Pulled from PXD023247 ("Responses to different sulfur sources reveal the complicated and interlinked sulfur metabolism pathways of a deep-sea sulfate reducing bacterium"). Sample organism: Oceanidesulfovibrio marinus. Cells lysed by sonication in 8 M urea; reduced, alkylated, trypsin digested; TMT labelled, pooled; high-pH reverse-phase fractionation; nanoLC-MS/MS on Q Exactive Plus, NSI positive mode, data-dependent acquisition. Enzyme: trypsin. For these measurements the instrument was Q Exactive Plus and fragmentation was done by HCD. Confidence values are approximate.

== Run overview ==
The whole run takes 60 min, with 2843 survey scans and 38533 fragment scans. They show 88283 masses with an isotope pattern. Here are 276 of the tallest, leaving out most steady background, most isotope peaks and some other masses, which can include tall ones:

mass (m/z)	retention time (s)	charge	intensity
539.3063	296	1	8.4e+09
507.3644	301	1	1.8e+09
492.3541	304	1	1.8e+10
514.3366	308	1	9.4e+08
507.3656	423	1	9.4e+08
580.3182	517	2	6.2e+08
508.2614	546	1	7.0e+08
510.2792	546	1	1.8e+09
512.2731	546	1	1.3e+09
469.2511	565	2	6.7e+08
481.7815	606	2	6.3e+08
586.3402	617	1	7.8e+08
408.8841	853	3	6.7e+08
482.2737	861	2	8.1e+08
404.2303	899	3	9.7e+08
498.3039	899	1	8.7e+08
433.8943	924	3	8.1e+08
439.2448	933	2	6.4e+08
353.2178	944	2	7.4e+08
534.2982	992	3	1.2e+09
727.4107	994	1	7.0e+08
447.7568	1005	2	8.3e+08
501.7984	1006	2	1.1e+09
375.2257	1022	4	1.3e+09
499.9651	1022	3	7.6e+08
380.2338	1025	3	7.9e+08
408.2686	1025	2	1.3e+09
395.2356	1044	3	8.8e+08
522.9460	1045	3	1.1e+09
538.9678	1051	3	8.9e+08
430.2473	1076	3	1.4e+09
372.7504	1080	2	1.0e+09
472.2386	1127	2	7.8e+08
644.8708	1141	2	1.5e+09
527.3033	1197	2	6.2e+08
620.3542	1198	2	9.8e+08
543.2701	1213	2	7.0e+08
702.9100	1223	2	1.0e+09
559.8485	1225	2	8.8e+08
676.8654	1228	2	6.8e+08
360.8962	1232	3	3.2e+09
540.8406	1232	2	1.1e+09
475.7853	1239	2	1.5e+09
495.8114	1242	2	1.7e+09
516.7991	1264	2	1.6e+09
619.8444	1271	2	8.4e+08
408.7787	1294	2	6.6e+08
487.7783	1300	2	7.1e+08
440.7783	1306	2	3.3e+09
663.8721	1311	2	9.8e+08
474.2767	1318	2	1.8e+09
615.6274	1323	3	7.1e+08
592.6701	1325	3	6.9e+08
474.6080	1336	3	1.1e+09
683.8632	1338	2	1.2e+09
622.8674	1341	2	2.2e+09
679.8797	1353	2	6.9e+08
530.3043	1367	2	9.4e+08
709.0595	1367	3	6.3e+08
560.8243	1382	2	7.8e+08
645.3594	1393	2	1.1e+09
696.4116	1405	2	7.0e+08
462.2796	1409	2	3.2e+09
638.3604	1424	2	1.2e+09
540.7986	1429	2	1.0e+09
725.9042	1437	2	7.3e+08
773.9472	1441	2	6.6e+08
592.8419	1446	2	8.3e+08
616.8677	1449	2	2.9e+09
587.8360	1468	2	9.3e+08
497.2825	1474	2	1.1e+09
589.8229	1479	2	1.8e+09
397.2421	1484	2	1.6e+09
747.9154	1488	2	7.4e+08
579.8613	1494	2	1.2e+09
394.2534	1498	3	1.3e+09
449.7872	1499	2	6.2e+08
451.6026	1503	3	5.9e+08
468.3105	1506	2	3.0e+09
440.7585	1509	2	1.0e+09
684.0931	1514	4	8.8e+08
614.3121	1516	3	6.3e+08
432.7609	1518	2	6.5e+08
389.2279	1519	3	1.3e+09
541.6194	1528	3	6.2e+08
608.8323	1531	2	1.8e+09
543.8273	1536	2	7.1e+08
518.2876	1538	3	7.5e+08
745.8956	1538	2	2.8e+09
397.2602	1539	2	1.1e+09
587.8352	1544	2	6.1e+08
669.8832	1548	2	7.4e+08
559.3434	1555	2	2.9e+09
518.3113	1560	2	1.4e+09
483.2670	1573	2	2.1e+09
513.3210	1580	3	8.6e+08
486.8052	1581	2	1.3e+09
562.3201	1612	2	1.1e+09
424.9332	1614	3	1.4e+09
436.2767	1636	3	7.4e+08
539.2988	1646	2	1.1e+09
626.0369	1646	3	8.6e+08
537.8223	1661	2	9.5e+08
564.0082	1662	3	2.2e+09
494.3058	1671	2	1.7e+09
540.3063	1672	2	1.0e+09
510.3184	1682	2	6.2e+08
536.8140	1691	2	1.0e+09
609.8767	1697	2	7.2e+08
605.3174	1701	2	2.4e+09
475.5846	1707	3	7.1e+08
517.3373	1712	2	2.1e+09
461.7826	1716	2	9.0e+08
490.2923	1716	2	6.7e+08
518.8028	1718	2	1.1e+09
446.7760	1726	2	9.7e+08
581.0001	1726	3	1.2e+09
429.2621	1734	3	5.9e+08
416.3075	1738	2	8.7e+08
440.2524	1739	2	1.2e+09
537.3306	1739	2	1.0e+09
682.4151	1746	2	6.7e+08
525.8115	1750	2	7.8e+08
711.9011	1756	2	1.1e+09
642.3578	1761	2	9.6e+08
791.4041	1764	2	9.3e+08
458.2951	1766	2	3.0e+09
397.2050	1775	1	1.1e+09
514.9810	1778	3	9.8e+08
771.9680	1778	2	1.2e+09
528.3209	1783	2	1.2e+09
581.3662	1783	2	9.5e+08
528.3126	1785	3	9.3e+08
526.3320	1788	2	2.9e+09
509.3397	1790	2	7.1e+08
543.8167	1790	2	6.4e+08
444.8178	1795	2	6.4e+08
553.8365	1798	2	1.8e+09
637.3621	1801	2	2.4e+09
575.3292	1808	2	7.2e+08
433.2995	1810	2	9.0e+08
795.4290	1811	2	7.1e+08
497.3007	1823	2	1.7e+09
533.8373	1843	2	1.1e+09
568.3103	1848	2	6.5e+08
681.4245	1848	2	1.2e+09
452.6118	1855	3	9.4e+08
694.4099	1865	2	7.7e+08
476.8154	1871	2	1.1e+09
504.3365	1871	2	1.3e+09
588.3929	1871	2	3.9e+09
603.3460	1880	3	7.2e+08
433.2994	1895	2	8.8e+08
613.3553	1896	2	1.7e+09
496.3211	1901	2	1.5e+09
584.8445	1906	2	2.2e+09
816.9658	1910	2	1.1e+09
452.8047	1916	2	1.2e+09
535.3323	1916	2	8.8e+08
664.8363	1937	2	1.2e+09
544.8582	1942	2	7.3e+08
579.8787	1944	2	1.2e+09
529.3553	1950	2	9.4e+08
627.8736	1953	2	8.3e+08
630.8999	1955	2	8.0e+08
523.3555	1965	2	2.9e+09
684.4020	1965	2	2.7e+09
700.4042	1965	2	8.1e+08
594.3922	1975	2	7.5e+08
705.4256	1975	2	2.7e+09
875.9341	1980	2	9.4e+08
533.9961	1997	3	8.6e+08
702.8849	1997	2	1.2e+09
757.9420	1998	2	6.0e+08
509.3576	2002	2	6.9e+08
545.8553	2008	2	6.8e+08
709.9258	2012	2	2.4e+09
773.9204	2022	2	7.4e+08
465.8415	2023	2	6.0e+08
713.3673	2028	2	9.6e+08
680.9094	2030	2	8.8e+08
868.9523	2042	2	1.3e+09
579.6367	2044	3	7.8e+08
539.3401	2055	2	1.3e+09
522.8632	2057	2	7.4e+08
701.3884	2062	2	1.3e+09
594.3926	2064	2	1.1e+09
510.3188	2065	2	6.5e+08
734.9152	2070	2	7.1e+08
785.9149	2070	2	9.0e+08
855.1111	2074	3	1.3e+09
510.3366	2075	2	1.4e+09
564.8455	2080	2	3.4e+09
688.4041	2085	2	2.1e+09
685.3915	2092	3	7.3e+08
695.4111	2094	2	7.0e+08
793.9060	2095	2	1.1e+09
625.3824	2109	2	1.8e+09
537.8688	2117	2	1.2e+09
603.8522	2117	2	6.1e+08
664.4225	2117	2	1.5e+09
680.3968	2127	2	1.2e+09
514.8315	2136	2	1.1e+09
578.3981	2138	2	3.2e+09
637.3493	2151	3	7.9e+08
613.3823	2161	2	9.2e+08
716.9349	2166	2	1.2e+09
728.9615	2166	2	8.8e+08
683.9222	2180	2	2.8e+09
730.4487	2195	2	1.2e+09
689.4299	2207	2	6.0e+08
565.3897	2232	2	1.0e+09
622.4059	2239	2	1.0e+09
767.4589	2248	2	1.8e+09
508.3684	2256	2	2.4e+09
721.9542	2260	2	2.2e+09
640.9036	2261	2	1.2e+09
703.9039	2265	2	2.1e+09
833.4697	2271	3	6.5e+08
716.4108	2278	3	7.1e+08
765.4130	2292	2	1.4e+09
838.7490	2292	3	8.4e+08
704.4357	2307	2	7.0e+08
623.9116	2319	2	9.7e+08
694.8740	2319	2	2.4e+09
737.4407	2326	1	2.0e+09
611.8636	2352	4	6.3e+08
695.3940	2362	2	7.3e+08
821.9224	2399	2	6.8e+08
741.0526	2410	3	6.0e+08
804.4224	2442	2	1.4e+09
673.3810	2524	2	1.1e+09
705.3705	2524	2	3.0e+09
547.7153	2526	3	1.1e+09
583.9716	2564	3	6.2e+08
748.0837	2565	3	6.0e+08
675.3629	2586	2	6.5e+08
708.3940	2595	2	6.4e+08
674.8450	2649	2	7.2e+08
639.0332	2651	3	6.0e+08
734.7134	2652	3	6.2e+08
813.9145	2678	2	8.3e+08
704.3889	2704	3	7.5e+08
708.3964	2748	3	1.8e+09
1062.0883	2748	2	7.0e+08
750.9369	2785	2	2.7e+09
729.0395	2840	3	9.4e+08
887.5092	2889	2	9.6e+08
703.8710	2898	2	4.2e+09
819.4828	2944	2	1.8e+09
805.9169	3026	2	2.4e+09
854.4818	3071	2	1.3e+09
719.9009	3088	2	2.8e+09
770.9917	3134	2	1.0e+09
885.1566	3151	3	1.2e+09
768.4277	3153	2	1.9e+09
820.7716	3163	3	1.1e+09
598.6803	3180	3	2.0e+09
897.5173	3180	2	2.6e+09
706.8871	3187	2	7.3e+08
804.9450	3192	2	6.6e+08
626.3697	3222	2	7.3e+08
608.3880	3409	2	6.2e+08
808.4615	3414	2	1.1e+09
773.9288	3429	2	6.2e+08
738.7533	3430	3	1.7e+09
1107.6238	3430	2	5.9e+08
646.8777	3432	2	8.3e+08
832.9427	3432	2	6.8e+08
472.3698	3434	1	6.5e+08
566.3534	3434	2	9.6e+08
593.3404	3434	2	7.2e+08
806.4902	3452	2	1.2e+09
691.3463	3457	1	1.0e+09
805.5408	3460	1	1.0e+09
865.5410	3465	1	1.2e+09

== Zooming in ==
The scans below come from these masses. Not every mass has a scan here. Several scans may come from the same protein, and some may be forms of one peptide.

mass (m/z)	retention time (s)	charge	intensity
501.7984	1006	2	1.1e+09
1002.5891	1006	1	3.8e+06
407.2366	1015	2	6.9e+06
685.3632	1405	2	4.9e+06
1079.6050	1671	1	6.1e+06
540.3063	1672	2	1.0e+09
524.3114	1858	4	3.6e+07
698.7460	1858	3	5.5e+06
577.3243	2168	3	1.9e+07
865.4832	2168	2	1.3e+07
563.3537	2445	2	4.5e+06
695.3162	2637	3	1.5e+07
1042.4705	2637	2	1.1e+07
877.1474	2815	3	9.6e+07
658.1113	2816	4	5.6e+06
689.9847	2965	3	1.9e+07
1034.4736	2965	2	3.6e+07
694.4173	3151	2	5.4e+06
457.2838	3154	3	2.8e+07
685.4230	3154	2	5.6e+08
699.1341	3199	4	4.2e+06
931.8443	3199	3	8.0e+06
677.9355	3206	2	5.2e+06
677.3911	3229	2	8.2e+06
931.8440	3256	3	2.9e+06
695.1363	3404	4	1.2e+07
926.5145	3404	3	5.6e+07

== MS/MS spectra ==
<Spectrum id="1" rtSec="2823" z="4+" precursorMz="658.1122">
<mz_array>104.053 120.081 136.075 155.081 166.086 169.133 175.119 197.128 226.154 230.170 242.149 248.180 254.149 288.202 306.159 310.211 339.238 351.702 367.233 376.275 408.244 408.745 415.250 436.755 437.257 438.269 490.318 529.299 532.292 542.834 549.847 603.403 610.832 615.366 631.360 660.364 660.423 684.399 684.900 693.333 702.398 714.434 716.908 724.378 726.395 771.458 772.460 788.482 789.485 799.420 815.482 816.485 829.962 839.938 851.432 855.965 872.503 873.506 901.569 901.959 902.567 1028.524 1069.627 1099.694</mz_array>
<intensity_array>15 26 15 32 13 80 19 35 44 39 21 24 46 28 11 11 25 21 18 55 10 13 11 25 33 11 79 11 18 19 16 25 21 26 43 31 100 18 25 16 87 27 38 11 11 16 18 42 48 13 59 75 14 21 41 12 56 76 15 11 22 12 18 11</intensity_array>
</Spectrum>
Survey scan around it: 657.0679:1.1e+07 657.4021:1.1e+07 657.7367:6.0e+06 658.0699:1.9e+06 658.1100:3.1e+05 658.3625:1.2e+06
Fragment ions:
y1 175.119
intact tag 230.170
b2 415.250
b4 615.366
y6 693.333
b5 714.434
b13++ 799.420
y15++ 851.432
b14++ 855.965
y16++ 901.959
Sequences that fit:
1) [TMT6plex]-QGSLVITPGDREDIILSC[Carbamidomethyl]LASR (probable, 90%)
Source protein: Phosphate acetyltransferase (E8L03_10970, A0ABX6NIH9)

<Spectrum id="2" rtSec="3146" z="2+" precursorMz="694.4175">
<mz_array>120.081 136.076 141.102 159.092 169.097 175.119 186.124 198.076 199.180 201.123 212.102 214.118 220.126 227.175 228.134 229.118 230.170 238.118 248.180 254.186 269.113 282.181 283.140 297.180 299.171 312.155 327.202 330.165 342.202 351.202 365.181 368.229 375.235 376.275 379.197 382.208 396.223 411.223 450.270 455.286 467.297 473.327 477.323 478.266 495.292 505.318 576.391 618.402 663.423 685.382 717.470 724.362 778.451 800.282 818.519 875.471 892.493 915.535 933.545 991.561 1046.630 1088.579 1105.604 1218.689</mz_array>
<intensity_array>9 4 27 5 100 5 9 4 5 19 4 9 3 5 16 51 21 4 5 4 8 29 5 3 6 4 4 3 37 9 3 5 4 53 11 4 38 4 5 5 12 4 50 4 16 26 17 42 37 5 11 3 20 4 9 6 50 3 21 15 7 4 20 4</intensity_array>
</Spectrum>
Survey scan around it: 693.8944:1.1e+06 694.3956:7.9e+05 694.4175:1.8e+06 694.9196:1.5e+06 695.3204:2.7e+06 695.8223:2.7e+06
Fragment ions:
a2 201.123
b2 229.118
intact tag 230.170
int(IDT-H2O) 312.155
int(IDT) 330.165
b3 342.202
y1 376.275
b4 455.286
y2 505.318
y3 618.402
y4 717.470
y5 818.519
y6-H2O 915.535
y6 933.545
y7 1046.630
Sequences that fit:
1) DLLIDTVLEK[TMT6plex] (secure, 99%)
Source protein: Phosphate acetyltransferase (E8L03_10970, A0ABX6NIH9)

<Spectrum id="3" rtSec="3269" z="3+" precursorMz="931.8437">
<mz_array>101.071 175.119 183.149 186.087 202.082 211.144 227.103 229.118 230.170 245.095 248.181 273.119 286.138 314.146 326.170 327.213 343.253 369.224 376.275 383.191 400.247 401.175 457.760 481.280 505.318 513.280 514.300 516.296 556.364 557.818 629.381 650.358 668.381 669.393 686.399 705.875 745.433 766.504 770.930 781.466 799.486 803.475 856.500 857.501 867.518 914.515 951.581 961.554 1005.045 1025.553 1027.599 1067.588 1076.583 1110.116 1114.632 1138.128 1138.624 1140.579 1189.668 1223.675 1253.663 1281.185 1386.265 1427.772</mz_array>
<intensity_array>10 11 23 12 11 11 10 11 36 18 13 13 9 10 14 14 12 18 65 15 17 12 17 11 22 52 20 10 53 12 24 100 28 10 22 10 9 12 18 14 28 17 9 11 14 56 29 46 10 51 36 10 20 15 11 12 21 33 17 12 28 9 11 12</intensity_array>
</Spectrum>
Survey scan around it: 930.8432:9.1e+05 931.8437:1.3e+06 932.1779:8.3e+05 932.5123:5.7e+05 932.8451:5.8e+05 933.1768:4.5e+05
Fragment ions:
immonium Q 101.071
intact tag 230.170
int(SNA) 273.119
int(GLD) 286.138
int(NAQ) 314.146
int(IDP) 326.170
y1 376.275
int(SNAQ) 401.175
y6-CH4SO++ 481.280
y2 505.318
y6++ 513.280
b3 516.296
b4 629.381
y3 668.381
b5 686.399
y4 781.466
b6 799.486
b7 914.515
y6-CH4SO 961.554
y6 1025.553
b8 1027.599
y7-CH4SO 1076.583
b9 1114.632
y7 1140.579
y8-CH4SO 1189.668
y8 1253.663
b12 1427.772
Sequences that fit:
1) [TMT6plex]-ASQLGLDISNAQIIDPM[Oxidation]LYEK[TMT6plex] (secure, 99%)
Source protein: Phosphate acetyltransferase (E8L03_10970, A0ABX6NIH9)

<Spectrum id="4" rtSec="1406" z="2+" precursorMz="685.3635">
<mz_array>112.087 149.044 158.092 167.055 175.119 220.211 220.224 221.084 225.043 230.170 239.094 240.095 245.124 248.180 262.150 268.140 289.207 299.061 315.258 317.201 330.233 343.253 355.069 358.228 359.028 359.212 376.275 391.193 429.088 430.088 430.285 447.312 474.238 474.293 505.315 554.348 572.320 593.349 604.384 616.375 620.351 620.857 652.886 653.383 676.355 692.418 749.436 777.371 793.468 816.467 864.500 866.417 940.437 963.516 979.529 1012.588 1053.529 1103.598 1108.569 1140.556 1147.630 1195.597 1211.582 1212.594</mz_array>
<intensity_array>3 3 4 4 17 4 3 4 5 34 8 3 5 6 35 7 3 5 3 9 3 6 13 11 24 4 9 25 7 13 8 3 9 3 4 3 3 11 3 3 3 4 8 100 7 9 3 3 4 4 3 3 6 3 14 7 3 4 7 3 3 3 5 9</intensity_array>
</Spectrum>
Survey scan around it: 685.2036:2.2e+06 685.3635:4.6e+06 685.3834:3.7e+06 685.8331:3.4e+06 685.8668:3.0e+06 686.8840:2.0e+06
Fragment ions:
immonium R-NH3 112.087
y1-NH3 158.092
y1 175.119
intact tag 230.170
y2-NH3 245.124
y2 262.150
a1 289.207
b1 317.201
y3 391.193
b2 430.285
b3 593.349
prec-H2O++ 676.355
b4 692.418
y7 777.371
b5 793.468
b6 864.500
y8 940.437
b7 979.529
y9 1053.529
b8 1108.569
b9 1195.597
Sequences that fit:
1) [TMT6plex]-SLYVTAN[Deamidated]ESR (secure, 99%)
Source protein: Phosphate acetyltransferase (E8L03_10970, A0ABX6NIH9)

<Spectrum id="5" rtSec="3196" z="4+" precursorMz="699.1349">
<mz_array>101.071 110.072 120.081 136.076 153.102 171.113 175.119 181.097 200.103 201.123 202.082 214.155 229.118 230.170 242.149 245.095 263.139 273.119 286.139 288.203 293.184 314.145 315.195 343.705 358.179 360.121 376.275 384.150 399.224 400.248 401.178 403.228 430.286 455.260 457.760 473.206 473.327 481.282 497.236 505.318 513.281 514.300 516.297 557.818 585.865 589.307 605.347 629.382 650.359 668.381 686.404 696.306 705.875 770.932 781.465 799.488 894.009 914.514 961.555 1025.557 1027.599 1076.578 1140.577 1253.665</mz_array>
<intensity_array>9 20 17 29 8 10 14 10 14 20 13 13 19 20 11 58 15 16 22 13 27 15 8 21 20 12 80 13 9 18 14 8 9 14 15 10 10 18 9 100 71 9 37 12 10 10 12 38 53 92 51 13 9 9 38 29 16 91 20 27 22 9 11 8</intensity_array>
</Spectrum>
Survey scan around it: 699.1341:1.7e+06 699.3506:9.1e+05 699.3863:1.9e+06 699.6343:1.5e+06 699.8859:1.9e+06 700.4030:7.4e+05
The same neutral mass as scan 3, at another charge. Shared peaks include that scan's y1, y2, y3, y4, y6, y6++, y7 and y8.
Fragment ions:
immonium Q 101.071
immonium Y 136.076
int(LG) 171.113
int(AQ) 200.103
int(IS) 201.123
int(SN) 202.082
int(QL-CO) 214.155
int(LD) 229.118
intact tag 230.170
int(QL) 242.149
int(PM[Oxidation]) 245.095
int(SNA) 273.119
int(GLD) 286.139
int(NAQ) 314.145
int(PM[Oxidation]L) 358.179
int(DPM[Oxidation]) 360.121
y1 376.275
int(LGLD) 399.224
int(SNAQ) 401.178
int(IDPM[Oxidation]) 473.206
y6-CH4SO++ 481.282
y2 505.318
y6++ 513.281
b3 516.297
b4 629.382
y3 668.381
b5 686.404
y4 781.465
b6 799.488
b7 914.514
y6-CH4SO 961.555
y6 1025.557
b8 1027.599
y7-CH4SO 1076.578
y7 1140.577
y8 1253.665
Sequences that fit:
1) [TMT6plex]-ASQLGLDISNAQIIDPM[Oxidation]LYEK[TMT6plex] (secure, 99%)
Source protein: Phosphate acetyltransferase (E8L03_10970, A0ABX6NIH9)

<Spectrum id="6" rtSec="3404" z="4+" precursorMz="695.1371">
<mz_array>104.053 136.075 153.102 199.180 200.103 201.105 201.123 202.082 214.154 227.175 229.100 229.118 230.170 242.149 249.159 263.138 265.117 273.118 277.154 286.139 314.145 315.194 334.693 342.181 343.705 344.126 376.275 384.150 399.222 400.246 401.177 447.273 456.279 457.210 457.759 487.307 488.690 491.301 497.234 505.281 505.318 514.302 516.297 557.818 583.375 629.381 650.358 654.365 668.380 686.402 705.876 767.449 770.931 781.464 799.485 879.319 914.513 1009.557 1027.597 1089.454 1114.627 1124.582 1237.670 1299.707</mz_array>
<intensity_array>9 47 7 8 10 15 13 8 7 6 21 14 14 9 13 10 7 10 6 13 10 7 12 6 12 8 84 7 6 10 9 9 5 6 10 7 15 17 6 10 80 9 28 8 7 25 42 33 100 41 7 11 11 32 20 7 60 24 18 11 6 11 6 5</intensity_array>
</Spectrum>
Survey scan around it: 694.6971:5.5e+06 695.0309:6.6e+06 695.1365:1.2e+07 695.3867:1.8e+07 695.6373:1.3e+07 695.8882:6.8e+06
Relative to scan 3, this peptide measures about 15.99 Da lighter. Recurring here: scan 3's b6, b7, b8, b9, y1, y2, y3 and y4. Shifted by that mass, divided by the ion's charge: that scan's y6 to 1009.557, y6++ to 505.281, y7 to 1124.582, y8 to 1237.670.
Fragment ions:
immonium M 104.053
immonium Y 136.075
int(II-CO) 199.180
int(AQ) 200.103
int(PM-CO) 201.105
int(IS) 201.123
int(SN) 202.082
int(QL-CO) 214.154
int(II) 227.175
int(PM) 229.100
int(LD) 229.118
intact tag 230.170
int(QL) 242.149
int(LY-CO) 249.159
int(SNA) 273.118
int(LY) 277.154
int(GLD) 286.139
int(NAQ) 314.145
y3++ 334.693
int(PML) 342.181
int(DPM) 344.126
y1 376.275
int(LGLD) 399.222
int(SNAQ) 401.177
int(IDPM) 457.210
y2-H2O 487.307
y6++ 505.281
y2 505.318
b3 516.297
b4 629.381
y3 668.380
b5 686.402
y4 781.464
b6 799.485
b7 914.513
y6 1009.557
b8 1027.597
b9 1114.627
y7 1124.582
y8 1237.670
b11 1299.707
Sequences that fit:
1) [TMT6plex]-ASQLGLDISNAQIIDPMLYEK[TMT6plex] (secure, 99%)
Source protein: Phosphate acetyltransferase (E8L03_10970, A0ABX6NIH9)

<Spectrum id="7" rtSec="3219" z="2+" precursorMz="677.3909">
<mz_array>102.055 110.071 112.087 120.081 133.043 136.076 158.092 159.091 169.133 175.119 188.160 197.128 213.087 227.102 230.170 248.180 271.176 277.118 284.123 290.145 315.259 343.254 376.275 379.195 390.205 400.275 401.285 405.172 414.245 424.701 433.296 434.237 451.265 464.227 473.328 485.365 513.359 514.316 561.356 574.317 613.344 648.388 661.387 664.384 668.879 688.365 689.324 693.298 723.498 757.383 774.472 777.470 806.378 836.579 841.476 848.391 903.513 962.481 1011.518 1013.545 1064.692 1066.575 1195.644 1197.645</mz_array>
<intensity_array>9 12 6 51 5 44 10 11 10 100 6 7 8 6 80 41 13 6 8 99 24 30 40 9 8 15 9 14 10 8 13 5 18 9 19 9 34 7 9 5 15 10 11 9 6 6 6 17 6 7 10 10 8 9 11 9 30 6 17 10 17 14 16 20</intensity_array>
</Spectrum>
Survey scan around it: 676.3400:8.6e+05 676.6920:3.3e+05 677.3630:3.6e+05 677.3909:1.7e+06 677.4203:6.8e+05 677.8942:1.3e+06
Fragment ions:
immonium E 102.055
immonium R-NH3 112.087
immonium F 120.081
immonium Y 136.076
y1-NH3 158.092
y1 175.119
intact tag 230.170
y2-NH3 271.176
a1 315.259
b1 343.254
b2 400.275
y3-NH3 434.237
y3 451.265
b3 514.316
b4 661.387
prec-NH3++ 668.879
b5 774.472
b6 903.513
y8 1011.518
b7 1066.575
Sequences that fit:
1) [TMT6plex]-IGNFLEYIR (secure, 99%)
Source protein: Phosphate acetyltransferase (E8L03_10970, A0ABX6NIH9)

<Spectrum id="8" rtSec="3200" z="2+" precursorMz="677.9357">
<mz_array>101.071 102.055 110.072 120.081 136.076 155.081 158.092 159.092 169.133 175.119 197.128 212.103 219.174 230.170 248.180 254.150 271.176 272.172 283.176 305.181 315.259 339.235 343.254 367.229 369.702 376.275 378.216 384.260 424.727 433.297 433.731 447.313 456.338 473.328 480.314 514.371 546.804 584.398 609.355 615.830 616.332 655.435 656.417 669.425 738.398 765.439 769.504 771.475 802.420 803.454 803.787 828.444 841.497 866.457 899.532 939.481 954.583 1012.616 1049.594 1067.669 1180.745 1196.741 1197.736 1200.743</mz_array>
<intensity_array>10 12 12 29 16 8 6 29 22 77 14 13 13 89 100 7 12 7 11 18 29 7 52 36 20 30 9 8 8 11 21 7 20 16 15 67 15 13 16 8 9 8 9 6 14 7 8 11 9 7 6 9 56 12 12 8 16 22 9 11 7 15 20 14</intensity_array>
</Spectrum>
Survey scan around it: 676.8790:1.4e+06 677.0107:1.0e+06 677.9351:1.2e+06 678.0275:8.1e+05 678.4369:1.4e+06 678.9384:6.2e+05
Fragment ions:
immonium Q 101.071
y1-NH3 158.092
y1 175.119
intact tag 230.170
y2-NH3 271.176
a1 315.259
b1 343.254
y3-NH3 384.260
b2 456.338
y4 514.371
b3 584.398
b4 655.435
prec-NH3++ 669.425
y7 771.475
b6 841.497
y8 899.532
b7 954.583
y9 1012.616
b8 1067.669
b9 1180.745
Sequences that fit:
1) [TMT6plex]-ILQAADILIR (secure, 99%)
Source protein: Phosphate acetyltransferase (E8L03_10970, A0ABX6NIH9)

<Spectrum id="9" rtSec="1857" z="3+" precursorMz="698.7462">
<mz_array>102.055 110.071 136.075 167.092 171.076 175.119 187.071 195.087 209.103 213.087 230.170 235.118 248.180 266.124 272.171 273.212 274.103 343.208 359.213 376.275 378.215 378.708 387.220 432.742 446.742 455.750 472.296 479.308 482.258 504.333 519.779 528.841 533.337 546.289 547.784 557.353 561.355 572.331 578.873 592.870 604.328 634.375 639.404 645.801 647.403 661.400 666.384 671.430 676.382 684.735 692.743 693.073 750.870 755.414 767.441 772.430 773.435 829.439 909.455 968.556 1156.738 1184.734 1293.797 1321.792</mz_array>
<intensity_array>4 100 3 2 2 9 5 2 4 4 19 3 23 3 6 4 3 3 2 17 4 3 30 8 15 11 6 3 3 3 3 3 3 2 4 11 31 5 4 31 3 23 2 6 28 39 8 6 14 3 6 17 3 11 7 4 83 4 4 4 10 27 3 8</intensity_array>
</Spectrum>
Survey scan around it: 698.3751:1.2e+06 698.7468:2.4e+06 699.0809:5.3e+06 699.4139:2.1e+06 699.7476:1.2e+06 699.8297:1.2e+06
Fragment ions:
immonium H 110.071
int(AH) 209.103
int(PD) 213.087
intact tag 230.170
int(HP) 235.118
int(GAH) 266.124
y1 376.275
y5-H2O++ 378.215
y5-NH3++ 378.708
y5++ 387.220
y6-H2O++ 446.742
y6++ 455.750
b6++ 479.308
y2 504.333
y8++ 519.779
b7++ 528.841
b2 533.337
b8++ 557.353
y3 561.355
b9++ 592.870
b10++ 661.400
y4 676.382
prec-H2O+++ 692.743
prec-NH3+++ 693.073
b12++ 767.441
y5 773.435
a9 1156.738
b9 1184.734
a10 1293.797
b10 1321.792
Sequences that fit:
1) [TMT6plex]-FRPIITVGAHPDGQK[TMT6plex] (secure, 99%)
Source protein: Phosphate acetyltransferase (E8L03_10970, A0ABX6NIH9)

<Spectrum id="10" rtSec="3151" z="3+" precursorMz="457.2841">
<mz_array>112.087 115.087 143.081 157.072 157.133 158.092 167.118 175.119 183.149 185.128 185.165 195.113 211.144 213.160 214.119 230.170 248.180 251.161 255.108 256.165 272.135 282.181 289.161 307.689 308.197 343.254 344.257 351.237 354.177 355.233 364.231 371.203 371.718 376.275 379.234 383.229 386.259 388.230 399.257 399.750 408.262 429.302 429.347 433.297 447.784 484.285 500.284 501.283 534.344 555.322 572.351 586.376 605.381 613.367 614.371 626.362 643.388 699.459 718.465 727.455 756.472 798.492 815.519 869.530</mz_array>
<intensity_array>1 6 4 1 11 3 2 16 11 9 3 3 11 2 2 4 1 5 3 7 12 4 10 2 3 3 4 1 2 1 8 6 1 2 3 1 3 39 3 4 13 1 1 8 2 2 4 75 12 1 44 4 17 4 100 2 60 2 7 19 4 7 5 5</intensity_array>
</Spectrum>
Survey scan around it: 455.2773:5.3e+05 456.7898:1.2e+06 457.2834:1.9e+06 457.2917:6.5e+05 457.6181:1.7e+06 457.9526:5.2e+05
Fragment ions:
immonium R-NH3 112.087
int(AA-CO) 115.087
int(AA) 143.081
int(IA-CO) 157.133
y1-NH3 158.092
y1 175.119
int(IA) 185.128
int(IV-CO) 185.165
int(IV) 213.160
int(VN) 214.119
intact tag 230.170
y4++ 251.161
int(IAA) 256.165
y2-NH3 272.135
y2 289.161
int(AAIV) 355.233
y3-NH3 371.203
b2 386.259
y3 388.230
y4-NH3 484.285
b3 501.283
y5-NH3 555.322
y5 572.351
a4 586.376
b4 614.371
y6-NH3 626.362
y6 643.388
a5 699.459
b5 727.455
y7 756.472
b6 798.492
b7 869.530
Sequences that fit:
1) [TMT6plex]-GVDIIAAIVNR (secure, 99%)
Source protein: Phosphate acetyltransferase (E8L03_10970, A0ABX6NIH9)

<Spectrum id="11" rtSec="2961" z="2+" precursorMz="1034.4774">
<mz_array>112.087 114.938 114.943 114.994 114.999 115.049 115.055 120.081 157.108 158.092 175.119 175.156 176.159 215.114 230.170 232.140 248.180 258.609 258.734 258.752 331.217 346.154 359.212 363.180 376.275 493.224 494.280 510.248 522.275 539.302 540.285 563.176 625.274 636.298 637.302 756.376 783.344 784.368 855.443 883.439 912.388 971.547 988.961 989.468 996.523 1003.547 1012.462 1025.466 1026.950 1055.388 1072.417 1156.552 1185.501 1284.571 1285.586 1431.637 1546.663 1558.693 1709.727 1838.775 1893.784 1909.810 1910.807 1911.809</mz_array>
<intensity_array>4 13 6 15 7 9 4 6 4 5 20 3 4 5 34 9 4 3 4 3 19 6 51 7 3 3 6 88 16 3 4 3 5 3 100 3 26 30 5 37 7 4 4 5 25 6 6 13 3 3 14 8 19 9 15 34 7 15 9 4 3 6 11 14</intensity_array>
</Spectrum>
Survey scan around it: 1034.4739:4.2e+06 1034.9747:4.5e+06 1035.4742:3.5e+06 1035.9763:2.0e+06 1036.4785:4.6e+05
Fragment ions:
immonium R-NH3 112.087
immonium F 120.081
y1-H2O 157.108
y1-NH3 158.092
y1 175.119
y2-NH3 215.114
intact tag 230.170
y2 232.140
a1 331.217
y3-NH3 346.154
b1 359.212
y3 363.180
y4-NH3 493.224
a2 494.280
y4 510.248
b2 522.275
y5 625.274
b3 637.302
a4 756.376
y7 783.344
b4 784.368
a5 855.443
b5 883.439
y8 912.388
b6 996.523
prec-H2O++ 1025.466
y9-NH3 1055.388
y9 1072.417
b7 1156.552
y10 1185.501
y11 1284.571
b8 1285.586
y12 1431.637
y13 1546.663
b11 1558.693
y14 1709.727
Sequences that fit:
1) [TMT6plex]-EYDFVLC[Carbamidomethyl]EGTDFMGR (secure, 99%)
Source protein: Phosphate acetyltransferase (E8L03_10970, A0ABX6NIH9)

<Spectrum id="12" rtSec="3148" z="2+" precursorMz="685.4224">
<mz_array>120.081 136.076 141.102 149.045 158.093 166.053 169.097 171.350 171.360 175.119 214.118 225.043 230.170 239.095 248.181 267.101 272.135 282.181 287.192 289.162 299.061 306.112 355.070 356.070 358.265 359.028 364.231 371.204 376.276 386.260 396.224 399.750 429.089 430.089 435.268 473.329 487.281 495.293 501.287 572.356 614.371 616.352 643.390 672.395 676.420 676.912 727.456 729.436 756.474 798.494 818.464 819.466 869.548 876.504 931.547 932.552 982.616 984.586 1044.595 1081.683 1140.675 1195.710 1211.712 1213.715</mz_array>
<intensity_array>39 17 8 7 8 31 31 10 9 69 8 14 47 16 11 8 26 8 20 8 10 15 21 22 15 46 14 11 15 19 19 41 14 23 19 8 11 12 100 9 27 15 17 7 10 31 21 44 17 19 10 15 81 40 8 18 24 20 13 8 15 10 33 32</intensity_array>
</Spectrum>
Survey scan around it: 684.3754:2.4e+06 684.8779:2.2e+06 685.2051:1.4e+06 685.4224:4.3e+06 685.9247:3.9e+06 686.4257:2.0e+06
The same neutral mass as scan 10, at another charge and at about the same time. The peaks in common include scan 10's b4, b5, b6, y1, y2, y5, y6 and y7.
Fragment ions:
y1-NH3 158.093
y1 175.119
int(VN) 214.118
intact tag 230.170
y2-NH3 272.135
b1 287.192
y2 289.162
a2 358.265
y3-NH3 371.204
b2 386.260
b3 501.287
y5 572.356
b4 614.371
y6 643.390
prec-H2O++ 676.420
prec-NH3++ 676.912
b5 727.456
y7 756.474
b6 798.494
b8 982.616
y9 984.586
b9 1081.683
Sequences that fit:
1) [TMT6plex]-GVDIIAAIVNR (secure, 99%)
Source protein: Phosphate acetyltransferase (E8L03_10970, A0ABX6NIH9)

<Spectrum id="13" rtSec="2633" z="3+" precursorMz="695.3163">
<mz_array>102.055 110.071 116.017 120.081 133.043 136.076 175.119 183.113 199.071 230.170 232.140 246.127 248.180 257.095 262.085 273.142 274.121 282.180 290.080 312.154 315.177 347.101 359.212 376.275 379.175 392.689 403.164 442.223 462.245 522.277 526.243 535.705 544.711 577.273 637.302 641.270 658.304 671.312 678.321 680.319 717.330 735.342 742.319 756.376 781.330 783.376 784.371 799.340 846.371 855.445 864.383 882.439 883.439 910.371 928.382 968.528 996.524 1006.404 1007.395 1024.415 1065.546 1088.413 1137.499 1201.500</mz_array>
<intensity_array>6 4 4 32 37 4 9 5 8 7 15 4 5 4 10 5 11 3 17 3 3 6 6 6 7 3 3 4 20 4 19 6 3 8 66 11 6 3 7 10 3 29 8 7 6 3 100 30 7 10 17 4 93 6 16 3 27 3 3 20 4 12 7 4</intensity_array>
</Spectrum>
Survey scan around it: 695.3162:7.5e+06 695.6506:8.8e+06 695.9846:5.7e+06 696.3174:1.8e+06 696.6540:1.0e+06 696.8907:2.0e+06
Against scan 11, this peptide measures about 15.99 Da heavier. Shared peaks include scan 11's b1, b2, b3, b4, b5, b6, y1 and y2. Shifted by that mass: scan 11's y3 to 379.175, y4 to 526.243, y5 to 641.270, y7 to 799.340, y8 to 928.382.
Fragment ions:
immonium E 102.055
immonium F 120.081
immonium C(cam) 133.043
immonium Y 136.076
y1 175.119
intact tag 230.170
y2 232.140
int(LC[Carbamidomethyl]-CO) 246.127
int(C[Carbamidomethyl]E-CO) 262.085
int(LC[Carbamidomethyl]) 274.121
int(C[Carbamidomethyl]E) 290.080
y3-CH4SO 315.177
int(C[Carbamidomethyl]EG) 347.101
b1 359.212
y3 379.175
int(LC[Carbamidomethyl]E) 403.164
y4-CH4SO 462.245
b2 522.277
y4 526.243
y9-H2O++ 535.705
y9++ 544.711
y5-CH4SO 577.273
b3 637.302
y5 641.270
y6-CH4SO 678.321
y7-CH4SO 735.342
y6 742.319
a4 756.376
y7-H2O 781.330
b4 784.371
y7 799.340
a5 855.445
y8-CH4SO 864.383
b5 883.439
y8-H2O 910.371
y8 928.382
a6 968.528
b6 996.524
y9-CH4SO 1024.415
y9 1088.413
y10-CH4SO 1137.499
y10 1201.500
Sequences that fit:
1) [TMT6plex]-EYDFVLC[Carbamidomethyl]EGTDFM[Oxidation]GR (secure, 99%)
Source protein: Phosphate acetyltransferase (E8L03_10970, A0ABX6NIH9)

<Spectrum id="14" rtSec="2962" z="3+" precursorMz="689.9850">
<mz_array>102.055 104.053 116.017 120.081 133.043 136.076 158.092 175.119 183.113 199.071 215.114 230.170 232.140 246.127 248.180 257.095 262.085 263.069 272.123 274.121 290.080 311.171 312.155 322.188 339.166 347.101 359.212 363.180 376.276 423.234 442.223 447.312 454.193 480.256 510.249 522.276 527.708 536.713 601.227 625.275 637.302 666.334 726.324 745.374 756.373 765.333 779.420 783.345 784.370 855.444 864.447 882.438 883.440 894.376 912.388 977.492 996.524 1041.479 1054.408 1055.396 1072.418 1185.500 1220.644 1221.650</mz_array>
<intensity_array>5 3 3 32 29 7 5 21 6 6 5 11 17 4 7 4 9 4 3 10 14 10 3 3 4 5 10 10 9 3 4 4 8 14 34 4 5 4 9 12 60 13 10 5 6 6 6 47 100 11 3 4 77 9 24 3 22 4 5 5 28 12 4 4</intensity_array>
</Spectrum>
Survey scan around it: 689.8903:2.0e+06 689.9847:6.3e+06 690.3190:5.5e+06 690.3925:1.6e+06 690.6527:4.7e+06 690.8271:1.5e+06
Same neutral mass as scan 11, in a different charge state and at about the same time. Recurring here: scan 11's y2, y3, y4, y5, y7, y8, y9 and y10.
Fragment ions:
immonium E 102.055
immonium M 104.053
immonium F 120.081
immonium C(cam) 133.043
immonium Y 136.076
y1-NH3 158.092
y1 175.119
y2-NH3 215.114
intact tag 230.170
y2 232.140
int(LC[Carbamidomethyl]-CO) 246.127
int(C[Carbamidomethyl]E-CO) 262.085
int(LC[Carbamidomethyl]) 274.121
int(C[Carbamidomethyl]E) 290.080
int(C[Carbamidomethyl]EG) 347.101
b1 359.212
y3 363.180
y4 510.249
b2 522.276
y9-H2O++ 527.708
y9++ 536.713
y5 625.275
b3 637.302
y6 726.324
a4 756.373
y7-H2O 765.333
y7 783.345
b4 784.370
a5 855.444
b5 883.440
y8-H2O 894.376
y8 912.388
b6 996.524
y9-H2O 1054.408
y9-NH3 1055.396
y9 1072.418
y10 1185.500
Sequences that fit:
1) [TMT6plex]-EYDFVLC[Carbamidomethyl]EGTDFMGR (secure, 99%)
Source protein: Phosphate acetyltransferase (E8L03_10970, A0ABX6NIH9)

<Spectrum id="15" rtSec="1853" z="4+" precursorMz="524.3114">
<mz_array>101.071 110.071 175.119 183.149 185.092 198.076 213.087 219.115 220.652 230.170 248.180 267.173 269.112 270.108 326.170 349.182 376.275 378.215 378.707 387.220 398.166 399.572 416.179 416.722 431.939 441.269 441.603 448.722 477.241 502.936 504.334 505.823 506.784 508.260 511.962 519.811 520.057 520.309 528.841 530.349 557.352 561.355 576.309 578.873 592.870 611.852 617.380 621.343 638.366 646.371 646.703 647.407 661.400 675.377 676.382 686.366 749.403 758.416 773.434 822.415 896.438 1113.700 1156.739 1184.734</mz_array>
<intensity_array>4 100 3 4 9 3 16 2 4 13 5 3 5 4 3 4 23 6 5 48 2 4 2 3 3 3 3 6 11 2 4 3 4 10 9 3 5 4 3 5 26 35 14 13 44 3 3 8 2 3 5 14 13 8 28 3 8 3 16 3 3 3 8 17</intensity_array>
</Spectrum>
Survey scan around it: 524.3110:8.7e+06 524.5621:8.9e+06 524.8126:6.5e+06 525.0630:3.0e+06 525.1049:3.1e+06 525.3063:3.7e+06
The same neutral mass as scan 9, at another charge and at about the same time. Recurring here: scan 9's b9++, b10++, y1, y2, y3, y4, y5 and y5++.
Fragment ions:
immonium Q 101.071
immonium H 110.071
int(PD-CO) 185.092
int(PD) 213.087
intact tag 230.170
b2++ 267.173
int(PDG) 270.108
y1 376.275
y5-H2O++ 378.215
y5-NH3++ 378.707
y5++ 387.220
int(PDGQ) 398.166
b10+++ 441.269
b10+++ isotope 441.603
y2 504.334
b12+++ 511.962
prec-H2O++++ 519.811
prec-NH3++++ 520.057
prec-NH3++++ isotope 520.309
b7++ 528.841
b8++ 557.352
y3 561.355
b9++ 592.870
b10++ 661.400
y4 676.382
y5 773.434
b8 1113.700
a9 1156.739
b9 1184.734
Sequences that fit:
1) [TMT6plex]-FRPIITVGAHPDGQK[TMT6plex] (secure, 99%)
Source protein: Phosphate acetyltransferase (E8L03_10970, A0ABX6NIH9)

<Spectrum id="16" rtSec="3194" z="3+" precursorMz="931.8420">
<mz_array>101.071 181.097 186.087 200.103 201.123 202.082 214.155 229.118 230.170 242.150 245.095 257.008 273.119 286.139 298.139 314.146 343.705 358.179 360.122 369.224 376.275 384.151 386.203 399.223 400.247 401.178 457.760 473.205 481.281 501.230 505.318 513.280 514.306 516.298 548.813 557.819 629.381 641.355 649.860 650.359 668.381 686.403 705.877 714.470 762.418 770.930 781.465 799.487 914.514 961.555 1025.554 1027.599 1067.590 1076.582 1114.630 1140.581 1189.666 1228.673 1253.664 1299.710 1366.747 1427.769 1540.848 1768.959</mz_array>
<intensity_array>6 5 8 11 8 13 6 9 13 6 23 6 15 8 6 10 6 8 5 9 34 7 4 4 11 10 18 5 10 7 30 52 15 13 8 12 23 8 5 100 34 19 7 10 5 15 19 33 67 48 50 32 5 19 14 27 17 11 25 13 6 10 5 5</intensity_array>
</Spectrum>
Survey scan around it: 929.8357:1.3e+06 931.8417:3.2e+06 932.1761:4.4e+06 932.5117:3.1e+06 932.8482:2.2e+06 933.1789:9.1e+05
Same precursor as scan 3. Shared peaks include scan 3's y1, y2, y3, y4, y6, y6++, y7 and y8.
Fragment ions:
immonium Q 101.071
int(NA) 186.087
int(AQ) 200.103
int(IS) 201.123
int(SN) 202.082
int(QL-CO) 214.155
int(LD) 229.118
intact tag 230.170
int(QL) 242.150
int(PM[Oxidation]) 245.095
int(SNA) 273.119
int(GLD) 286.139
int(NAQ) 314.146
int(PM[Oxidation]L) 358.179
int(DPM[Oxidation]) 360.122
y1 376.275
int(SQLG) 386.203
int(LGLD) 399.223
int(SNAQ) 401.178
int(IDPM[Oxidation]) 473.205
y6-CH4SO++ 481.281
y2 505.318
y6++ 513.280
b3 516.298
b4 629.381
y3 668.381
b5 686.403
y4 781.465
b6 799.487
b7 914.514
y6-CH4SO 961.555
y6 1025.554
b8 1027.599
y7-CH4SO 1076.582
b9 1114.630
y7 1140.581
y8-CH4SO 1189.666
b10 1228.673
y8 1253.664
b11 1299.710
y9 1366.747
b12 1427.769
b13 1540.848
b15 1768.959
Sequences that fit:
1) [TMT6plex]-ASQLGLDISNAQIIDPM[Oxidation]LYEK[TMT6plex] (secure, 99%)
Source protein: Phosphate acetyltransferase (E8L03_10970, A0ABX6NIH9)

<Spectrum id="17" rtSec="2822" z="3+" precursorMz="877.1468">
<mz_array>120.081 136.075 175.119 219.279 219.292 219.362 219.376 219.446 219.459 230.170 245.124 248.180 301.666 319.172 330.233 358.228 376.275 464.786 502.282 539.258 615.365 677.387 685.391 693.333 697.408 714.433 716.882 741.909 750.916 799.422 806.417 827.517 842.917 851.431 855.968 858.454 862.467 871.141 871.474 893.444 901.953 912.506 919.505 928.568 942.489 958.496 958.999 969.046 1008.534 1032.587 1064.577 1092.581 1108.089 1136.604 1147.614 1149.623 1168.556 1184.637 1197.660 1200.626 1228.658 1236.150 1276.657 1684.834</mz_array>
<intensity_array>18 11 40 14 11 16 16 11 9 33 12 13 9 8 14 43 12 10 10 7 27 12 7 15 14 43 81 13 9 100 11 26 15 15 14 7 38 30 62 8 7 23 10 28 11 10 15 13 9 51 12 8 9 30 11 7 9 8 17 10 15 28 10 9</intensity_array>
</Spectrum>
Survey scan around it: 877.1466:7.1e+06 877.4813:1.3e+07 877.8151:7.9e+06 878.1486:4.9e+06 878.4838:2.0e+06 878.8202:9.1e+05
Same neutral mass as scan 1, in a different charge state and at about the same time. Shared peaks include scan 1's b4, b5, b13++, b14++, y1, y6, y15++ and y16++.
Fragment ions:
y1 175.119
intact tag 230.170
y2-NH3 245.124
a1 330.233
b1 358.228
b3 502.282
b4 615.365
b11++ 677.387
y6 693.333
b5-NH3 697.408
b5 714.433
y12++ 716.882
b12++ 741.909
b13++ 799.422
y7 806.417
b6 827.517
y15-NH3++ 842.917
y15++ 851.431
b14++ 855.968
prec-H2O+++ 871.141
prec-NH3+++ 871.474
y16-NH3++ 893.444
y16++ 901.953
b15++ 912.506
y8 919.505
b7 928.568
y17++ 958.496
y17++ isotope 958.999
b16++ 969.046
y9 1032.587
y19++ 1064.577
b18++ 1092.581
y20++ 1108.089
y21++ 1136.604
y10 1147.614
b20++ 1184.637
b10 1197.660
y11 1276.657
y15-NH3 1684.834
Sequences that fit:
1) [TMT6plex]-QGSLVITPGDREDIILSC[Carbamidomethyl]LASR (secure, 99%)
Source protein: Phosphate acetyltransferase (E8L03_10970, A0ABX6NIH9)

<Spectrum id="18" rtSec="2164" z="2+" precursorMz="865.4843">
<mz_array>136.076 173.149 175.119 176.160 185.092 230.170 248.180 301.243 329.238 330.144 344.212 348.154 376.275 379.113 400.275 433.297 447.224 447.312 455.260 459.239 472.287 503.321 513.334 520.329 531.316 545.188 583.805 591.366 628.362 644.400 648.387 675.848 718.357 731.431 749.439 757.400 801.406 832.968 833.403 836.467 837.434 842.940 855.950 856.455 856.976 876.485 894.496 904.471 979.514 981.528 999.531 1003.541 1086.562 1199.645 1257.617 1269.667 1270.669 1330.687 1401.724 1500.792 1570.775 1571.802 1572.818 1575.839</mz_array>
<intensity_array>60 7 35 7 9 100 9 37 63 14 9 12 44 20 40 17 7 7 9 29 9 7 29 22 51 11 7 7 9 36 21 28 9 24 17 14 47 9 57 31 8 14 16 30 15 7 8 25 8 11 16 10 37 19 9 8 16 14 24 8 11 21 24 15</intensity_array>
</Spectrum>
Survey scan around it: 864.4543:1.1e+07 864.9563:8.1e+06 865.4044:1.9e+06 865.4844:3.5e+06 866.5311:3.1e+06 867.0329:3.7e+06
Fragment ions:
immonium Y 136.076
intact tag 230.170
a1 301.243
b1 329.238
y1 376.275
b2 400.275
y2 433.297
a3 503.321
y3 520.329
b3 531.316
y4 591.366
b4 644.400
y5 648.387
b5 731.431
y6 749.439
y7 836.467
prec-NH3++ 856.976
b6-H2O 876.485
b6 894.496
b7 981.528
y8 999.531
y9 1086.562
y10 1199.645
y11 1330.687
y12 1401.724
Sequences that fit:
1) [TMT6plex]-VAMLSYSTGASGK[TMT6plex] (secure, 99%)
Source protein: Phosphate acetyltransferase (E8L03_10970, A0ABX6NIH9)

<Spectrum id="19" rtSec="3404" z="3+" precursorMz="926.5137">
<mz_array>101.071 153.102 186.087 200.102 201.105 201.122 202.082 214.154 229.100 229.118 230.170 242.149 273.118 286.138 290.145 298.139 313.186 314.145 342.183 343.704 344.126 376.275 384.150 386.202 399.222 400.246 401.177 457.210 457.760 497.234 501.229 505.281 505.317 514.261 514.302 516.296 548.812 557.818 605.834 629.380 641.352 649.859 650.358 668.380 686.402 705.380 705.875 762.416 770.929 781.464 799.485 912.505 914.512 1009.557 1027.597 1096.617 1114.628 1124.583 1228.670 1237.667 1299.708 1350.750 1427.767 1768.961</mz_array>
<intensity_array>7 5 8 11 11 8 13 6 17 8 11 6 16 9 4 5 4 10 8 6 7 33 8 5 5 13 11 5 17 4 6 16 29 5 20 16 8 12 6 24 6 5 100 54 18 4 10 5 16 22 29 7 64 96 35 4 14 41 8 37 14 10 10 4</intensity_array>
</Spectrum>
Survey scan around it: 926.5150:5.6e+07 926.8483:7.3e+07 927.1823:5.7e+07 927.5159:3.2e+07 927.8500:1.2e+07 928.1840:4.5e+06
The same neutral mass as scan 6, at another charge and at about the same time. The peaks in common include that scan's y1, y2, y3, y4, y6, y6++, y7 and y8.
Fragment ions:
immonium Q 101.071
int(NA) 186.087
int(AQ) 200.102
int(PM-CO) 201.105
int(IS) 201.122
int(SN) 202.082
int(QL-CO) 214.154
int(PM) 229.100
int(LD) 229.118
intact tag 230.170
int(QL) 242.149
int(SNA) 273.118
int(GLD) 286.138
int(AQI) 313.186
int(NAQ) 314.145
int(PML) 342.183
int(DPM) 344.126
y1 376.275
int(SQLG) 386.202
int(LGLD) 399.222
int(SNAQ) 401.177
int(IDPM) 457.210
y6++ 505.281
y2 505.317
b3 516.296
b4 629.380
y3 668.380
b5 686.402
y4 781.464
b6 799.485
y5 912.505
b7 914.512
y6 1009.557
b8 1027.597
b9-H2O 1096.617
b9 1114.628
y7 1124.583
b10 1228.670
y8 1237.667
b11 1299.708
y9 1350.750
b12 1427.767
b15 1768.961
Sequences that fit:
1) [TMT6plex]-ASQLGLDISNAQIIDPMLYEK[TMT6plex] (secure, 99%)
Source protein: Phosphate acetyltransferase (E8L03_10970, A0ABX6NIH9)

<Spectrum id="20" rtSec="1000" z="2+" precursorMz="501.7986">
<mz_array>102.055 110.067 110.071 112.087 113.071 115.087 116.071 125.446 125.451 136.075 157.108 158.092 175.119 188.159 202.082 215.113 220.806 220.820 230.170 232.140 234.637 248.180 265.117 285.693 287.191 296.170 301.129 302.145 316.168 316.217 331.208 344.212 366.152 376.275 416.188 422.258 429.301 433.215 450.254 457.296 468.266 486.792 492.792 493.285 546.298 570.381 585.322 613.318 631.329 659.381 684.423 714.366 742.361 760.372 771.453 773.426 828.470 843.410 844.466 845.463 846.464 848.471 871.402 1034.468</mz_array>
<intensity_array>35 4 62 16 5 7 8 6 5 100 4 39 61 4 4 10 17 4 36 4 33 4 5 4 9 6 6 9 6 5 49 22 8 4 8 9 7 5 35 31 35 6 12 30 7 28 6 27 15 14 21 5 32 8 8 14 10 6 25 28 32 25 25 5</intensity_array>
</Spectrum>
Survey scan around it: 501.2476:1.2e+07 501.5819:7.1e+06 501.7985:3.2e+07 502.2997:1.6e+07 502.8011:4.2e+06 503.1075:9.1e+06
Fragment ions:
immonium R-NH3 112.087
y1-H2O 157.108
y1-NH3 158.092
y1 175.119
y2-NH3 215.113
intact tag 230.170
y2 232.140
y3-NH3 302.145
a1 316.217
b1 344.212
y4-NH3 416.188
a2 429.301
y4 433.215
b2 457.296
prec-H2O++ 492.792
prec-NH3++ 493.285
y5 546.298
b3 570.381
y6 659.381
b4 684.423
b5 771.453
b6 828.470
Sequences that fit:
1) [TMT6plex]-NLINSGR (secure, 99%)
Source protein: Phosphate acetyltransferase (E8L03_10970, A0ABX6NIH9)
Likely co-fragmented peptide: [TMT6plex]-GYYEEYHGVR [z=3] - y3 331.208, b2 450.254, y4 468.266, b3 613.318, y5 631.329, b4 742.361, y6 760.372, b5 871.402, b6 1034.468

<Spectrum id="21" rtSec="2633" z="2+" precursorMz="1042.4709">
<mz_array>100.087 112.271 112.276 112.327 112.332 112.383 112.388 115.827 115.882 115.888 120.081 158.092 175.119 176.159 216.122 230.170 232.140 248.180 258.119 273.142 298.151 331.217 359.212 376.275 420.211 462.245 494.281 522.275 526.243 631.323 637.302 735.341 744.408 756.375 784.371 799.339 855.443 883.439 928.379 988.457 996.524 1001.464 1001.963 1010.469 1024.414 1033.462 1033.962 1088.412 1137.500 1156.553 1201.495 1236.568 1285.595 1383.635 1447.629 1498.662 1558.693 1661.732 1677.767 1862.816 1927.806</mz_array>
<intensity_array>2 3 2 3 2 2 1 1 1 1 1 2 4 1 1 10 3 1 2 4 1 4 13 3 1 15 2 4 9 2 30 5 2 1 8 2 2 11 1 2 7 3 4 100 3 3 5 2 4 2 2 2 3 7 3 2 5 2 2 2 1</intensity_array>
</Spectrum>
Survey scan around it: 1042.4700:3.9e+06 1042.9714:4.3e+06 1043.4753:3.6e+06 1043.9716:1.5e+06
Same neutral mass as scan 13, at another charge and at about the same time. Recurring here: that scan's b6, y1, y2, y4, y7, y8, y9 and y10.
Fragment ions:
immonium F 120.081
y1-NH3 158.092
y1 175.119
intact tag 230.170
y2 232.140
a1 331.217
b1 359.212
y4-CH4SO 462.245
a2 494.281
b2 522.275
y4 526.243
b3 637.302
y7-CH4SO 735.341
a4 756.375
b4 784.371
y7 799.339
a5 855.443
b5 883.439
y8 928.379
b6 996.524
prec-CH4SO++ 1010.469
y9-CH4SO 1024.414
prec-H2O++ 1033.462
prec-NH3++ 1033.962
y9 1088.412
y10-CH4SO 1137.500
b7 1156.553
y10 1201.495
y11-CH4SO 1236.568
b8 1285.595
y12-CH4SO 1383.635
y12 1447.629
y13-CH4SO 1498.662
b11 1558.693
y14-CH4SO 1661.732
Sequences that fit:
1) [TMT6plex]-EYDFVLC[Carbamidomethyl]EGTDFM[Oxidation]GR (secure, 99%)
Source protein: Phosphate acetyltransferase (E8L03_10970, A0ABX6NIH9)

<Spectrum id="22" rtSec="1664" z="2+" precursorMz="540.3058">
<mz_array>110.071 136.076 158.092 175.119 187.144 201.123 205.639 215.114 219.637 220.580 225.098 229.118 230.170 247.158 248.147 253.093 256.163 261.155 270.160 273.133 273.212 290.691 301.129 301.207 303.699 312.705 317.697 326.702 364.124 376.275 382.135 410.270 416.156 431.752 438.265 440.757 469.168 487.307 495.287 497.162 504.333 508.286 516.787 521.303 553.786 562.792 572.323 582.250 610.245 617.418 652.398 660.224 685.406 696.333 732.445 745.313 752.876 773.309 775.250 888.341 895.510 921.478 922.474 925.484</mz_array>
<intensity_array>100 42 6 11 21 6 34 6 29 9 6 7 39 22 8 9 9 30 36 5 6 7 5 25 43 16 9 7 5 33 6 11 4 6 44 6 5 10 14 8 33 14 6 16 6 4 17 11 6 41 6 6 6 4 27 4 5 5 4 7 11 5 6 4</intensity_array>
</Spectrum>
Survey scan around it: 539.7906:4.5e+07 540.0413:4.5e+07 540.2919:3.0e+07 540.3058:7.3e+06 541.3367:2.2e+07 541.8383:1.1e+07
Fragment ions:
immonium Y 136.076
y1-NH3 158.092
y1 175.119
y2-NH3 215.114
intact tag 230.170
y4 508.286
b3 572.323
b4 685.406
Sequences that fit:
1) [TMT6plex]-LNDLYGR (probable, 90%)
Source protein: Phosphate acetyltransferase (E8L03_10970, A0ABX6NIH9)
Likely co-fragmented peptide: [TMT6plex]-AHTILDEDHYDLQK[TMT6plex] [z=4] - y1 376.275, b2 438.265, y2 504.333, y3 617.418, b4 652.398, y4 732.445, y5 895.510

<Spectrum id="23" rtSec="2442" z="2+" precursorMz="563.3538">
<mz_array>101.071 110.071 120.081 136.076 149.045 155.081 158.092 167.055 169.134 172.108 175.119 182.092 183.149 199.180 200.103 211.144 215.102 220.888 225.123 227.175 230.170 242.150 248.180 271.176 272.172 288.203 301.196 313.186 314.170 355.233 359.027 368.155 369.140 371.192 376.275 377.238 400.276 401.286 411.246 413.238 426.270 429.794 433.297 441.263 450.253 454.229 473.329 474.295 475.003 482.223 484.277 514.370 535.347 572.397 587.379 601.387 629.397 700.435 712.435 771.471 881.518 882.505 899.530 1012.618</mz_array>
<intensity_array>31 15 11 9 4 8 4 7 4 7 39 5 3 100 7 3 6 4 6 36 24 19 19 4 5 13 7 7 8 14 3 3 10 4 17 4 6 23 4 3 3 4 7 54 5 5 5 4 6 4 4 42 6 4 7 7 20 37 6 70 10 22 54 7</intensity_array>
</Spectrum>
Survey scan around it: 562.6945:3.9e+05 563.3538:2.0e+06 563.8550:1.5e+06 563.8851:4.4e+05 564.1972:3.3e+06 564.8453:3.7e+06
Compared with scan 8, this peptide measures about 229.16 Da lighter. The peaks in common include that scan's y1, y4, y7, y8 and y9. Moved by the same mass: scan 8's b2 to 227.175, b3 to 355.233, b4 to 426.270.
Fragment ions:
immonium Q 101.071
y1-NH3 158.092
int(QA-CO) 172.108
y1 175.119
a2 199.180
int(QA) 200.103
b2 227.175
int(LQ) 242.150
y2-NH3 271.176
y2 288.203
int(LQA) 313.186
b3 355.233
int(AADI) 371.192
y7-H2O++ 377.238
y3 401.286
int(ADIL) 413.238
b4 426.270
y8-H2O++ 441.263
y4 514.370
y5 629.397
y6 700.435
y7 771.471
y8-H2O 881.518
y8-NH3 882.505
y8 899.530
y9 1012.618
Sequences that fit:
1) ILQAADILIR (secure, 99%)
Source protein: Phosphate acetyltransferase (E8L03_10970, A0ABX6NIH9)

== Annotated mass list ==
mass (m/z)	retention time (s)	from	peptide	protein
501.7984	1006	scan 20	[TMT6plex]-NLINSGR	Phosphate acetyltransferase (A0ABX6NIH9)
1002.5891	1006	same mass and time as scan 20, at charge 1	[TMT6plex]-NLINSGR	Phosphate acetyltransferase (A0ABX6NIH9)
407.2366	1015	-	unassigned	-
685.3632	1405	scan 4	[TMT6plex]-SLYVTAN[Deamidated]ESR	Phosphate acetyltransferase (A0ABX6NIH9)
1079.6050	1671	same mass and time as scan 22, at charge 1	[TMT6plex]-LNDLYGR	Phosphate acetyltransferase (A0ABX6NIH9)
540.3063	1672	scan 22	[TMT6plex]-LNDLYGR	Phosphate acetyltransferase (A0ABX6NIH9)
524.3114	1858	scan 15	[TMT6plex]-FRPIITVGAHPDGQK[TMT6plex]	Phosphate acetyltransferase (A0ABX6NIH9)
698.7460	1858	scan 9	[TMT6plex]-FRPIITVGAHPDGQK[TMT6plex]	Phosphate acetyltransferase (A0ABX6NIH9)
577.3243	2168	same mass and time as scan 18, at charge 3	[TMT6plex]-VAMLSYSTGASGK[TMT6plex]	Phosphate acetyltransferase (A0ABX6NIH9)
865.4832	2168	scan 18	[TMT6plex]-VAMLSYSTGASGK[TMT6plex]	Phosphate acetyltransferase (A0ABX6NIH9)
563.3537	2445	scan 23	ILQAADILIR	Phosphate acetyltransferase (A0ABX6NIH9)
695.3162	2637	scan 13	[TMT6plex]-EYDFVLC[Carbamidomethyl]EGTDFM[Oxidation]GR	Phosphate acetyltransferase (A0ABX6NIH9)
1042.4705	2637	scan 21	[TMT6plex]-EYDFVLC[Carbamidomethyl]EGTDFM[Oxidation]GR	Phosphate acetyltransferase (A0ABX6NIH9)
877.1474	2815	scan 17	[TMT6plex]-QGSLVITPGDREDIILSC[Carbamidomethyl]LASR	Phosphate acetyltransferase (A0ABX6NIH9)
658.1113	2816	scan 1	[TMT6plex]-QGSLVITPGDREDIILSC[Carbamidomethyl]LASR	Phosphate acetyltransferase (A0ABX6NIH9)
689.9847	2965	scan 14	[TMT6plex]-EYDFVLC[Carbamidomethyl]EGTDFMGR	Phosphate acetyltransferase (A0ABX6NIH9)
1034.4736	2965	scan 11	[TMT6plex]-EYDFVLC[Carbamidomethyl]EGTDFMGR	Phosphate acetyltransferase (A0ABX6NIH9)
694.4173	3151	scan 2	DLLIDTVLEK[TMT6plex]	Phosphate acetyltransferase (A0ABX6NIH9)
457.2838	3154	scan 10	[TMT6plex]-GVDIIAAIVNR	Phosphate acetyltransferase (A0ABX6NIH9)
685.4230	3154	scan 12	[TMT6plex]-GVDIIAAIVNR	Phosphate acetyltransferase (A0ABX6NIH9)
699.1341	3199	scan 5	[TMT6plex]-ASQLGLDISNAQIIDPM[Oxidation]LYEK[TMT6plex]	Phosphate acetyltransferase (A0ABX6NIH9)
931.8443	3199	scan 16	[TMT6plex]-ASQLGLDISNAQIIDPM[Oxidation]LYEK[TMT6plex]	Phosphate acetyltransferase (A0ABX6NIH9)
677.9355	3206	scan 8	[TMT6plex]-ILQAADILIR	Phosphate acetyltransferase (A0ABX6NIH9)
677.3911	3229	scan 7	[TMT6plex]-IGNFLEYIR	Phosphate acetyltransferase (A0ABX6NIH9)
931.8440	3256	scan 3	[TMT6plex]-ASQLGLDISNAQIIDPM[Oxidation]LYEK[TMT6plex]	Phosphate acetyltransferase (A0ABX6NIH9)
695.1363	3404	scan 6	[TMT6plex]-ASQLGLDISNAQIIDPMLYEK[TMT6plex]	Phosphate acetyltransferase (A0ABX6NIH9)
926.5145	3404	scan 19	[TMT6plex]-ASQLGLDISNAQIIDPMLYEK[TMT6plex]	Phosphate acetyltransferase (A0ABX6NIH9)

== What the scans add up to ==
- Scans 1, 2, 3, 4, 5, 6, 7, 8, 9, 10, 11, 12, 13, 14, 15, 16, 17, 18, 19, 20, 21, 22 and 23: 12 peptides of Phosphate acetyltransferase (E8L03_10970, A0ABX6NIH9). These scans cover residues 4-13, 37-51, 81-87, 89-98, 105-119, 168-178, 249-279, 330-336, 403-412, 431-451 and 573-585 of its 704 residues.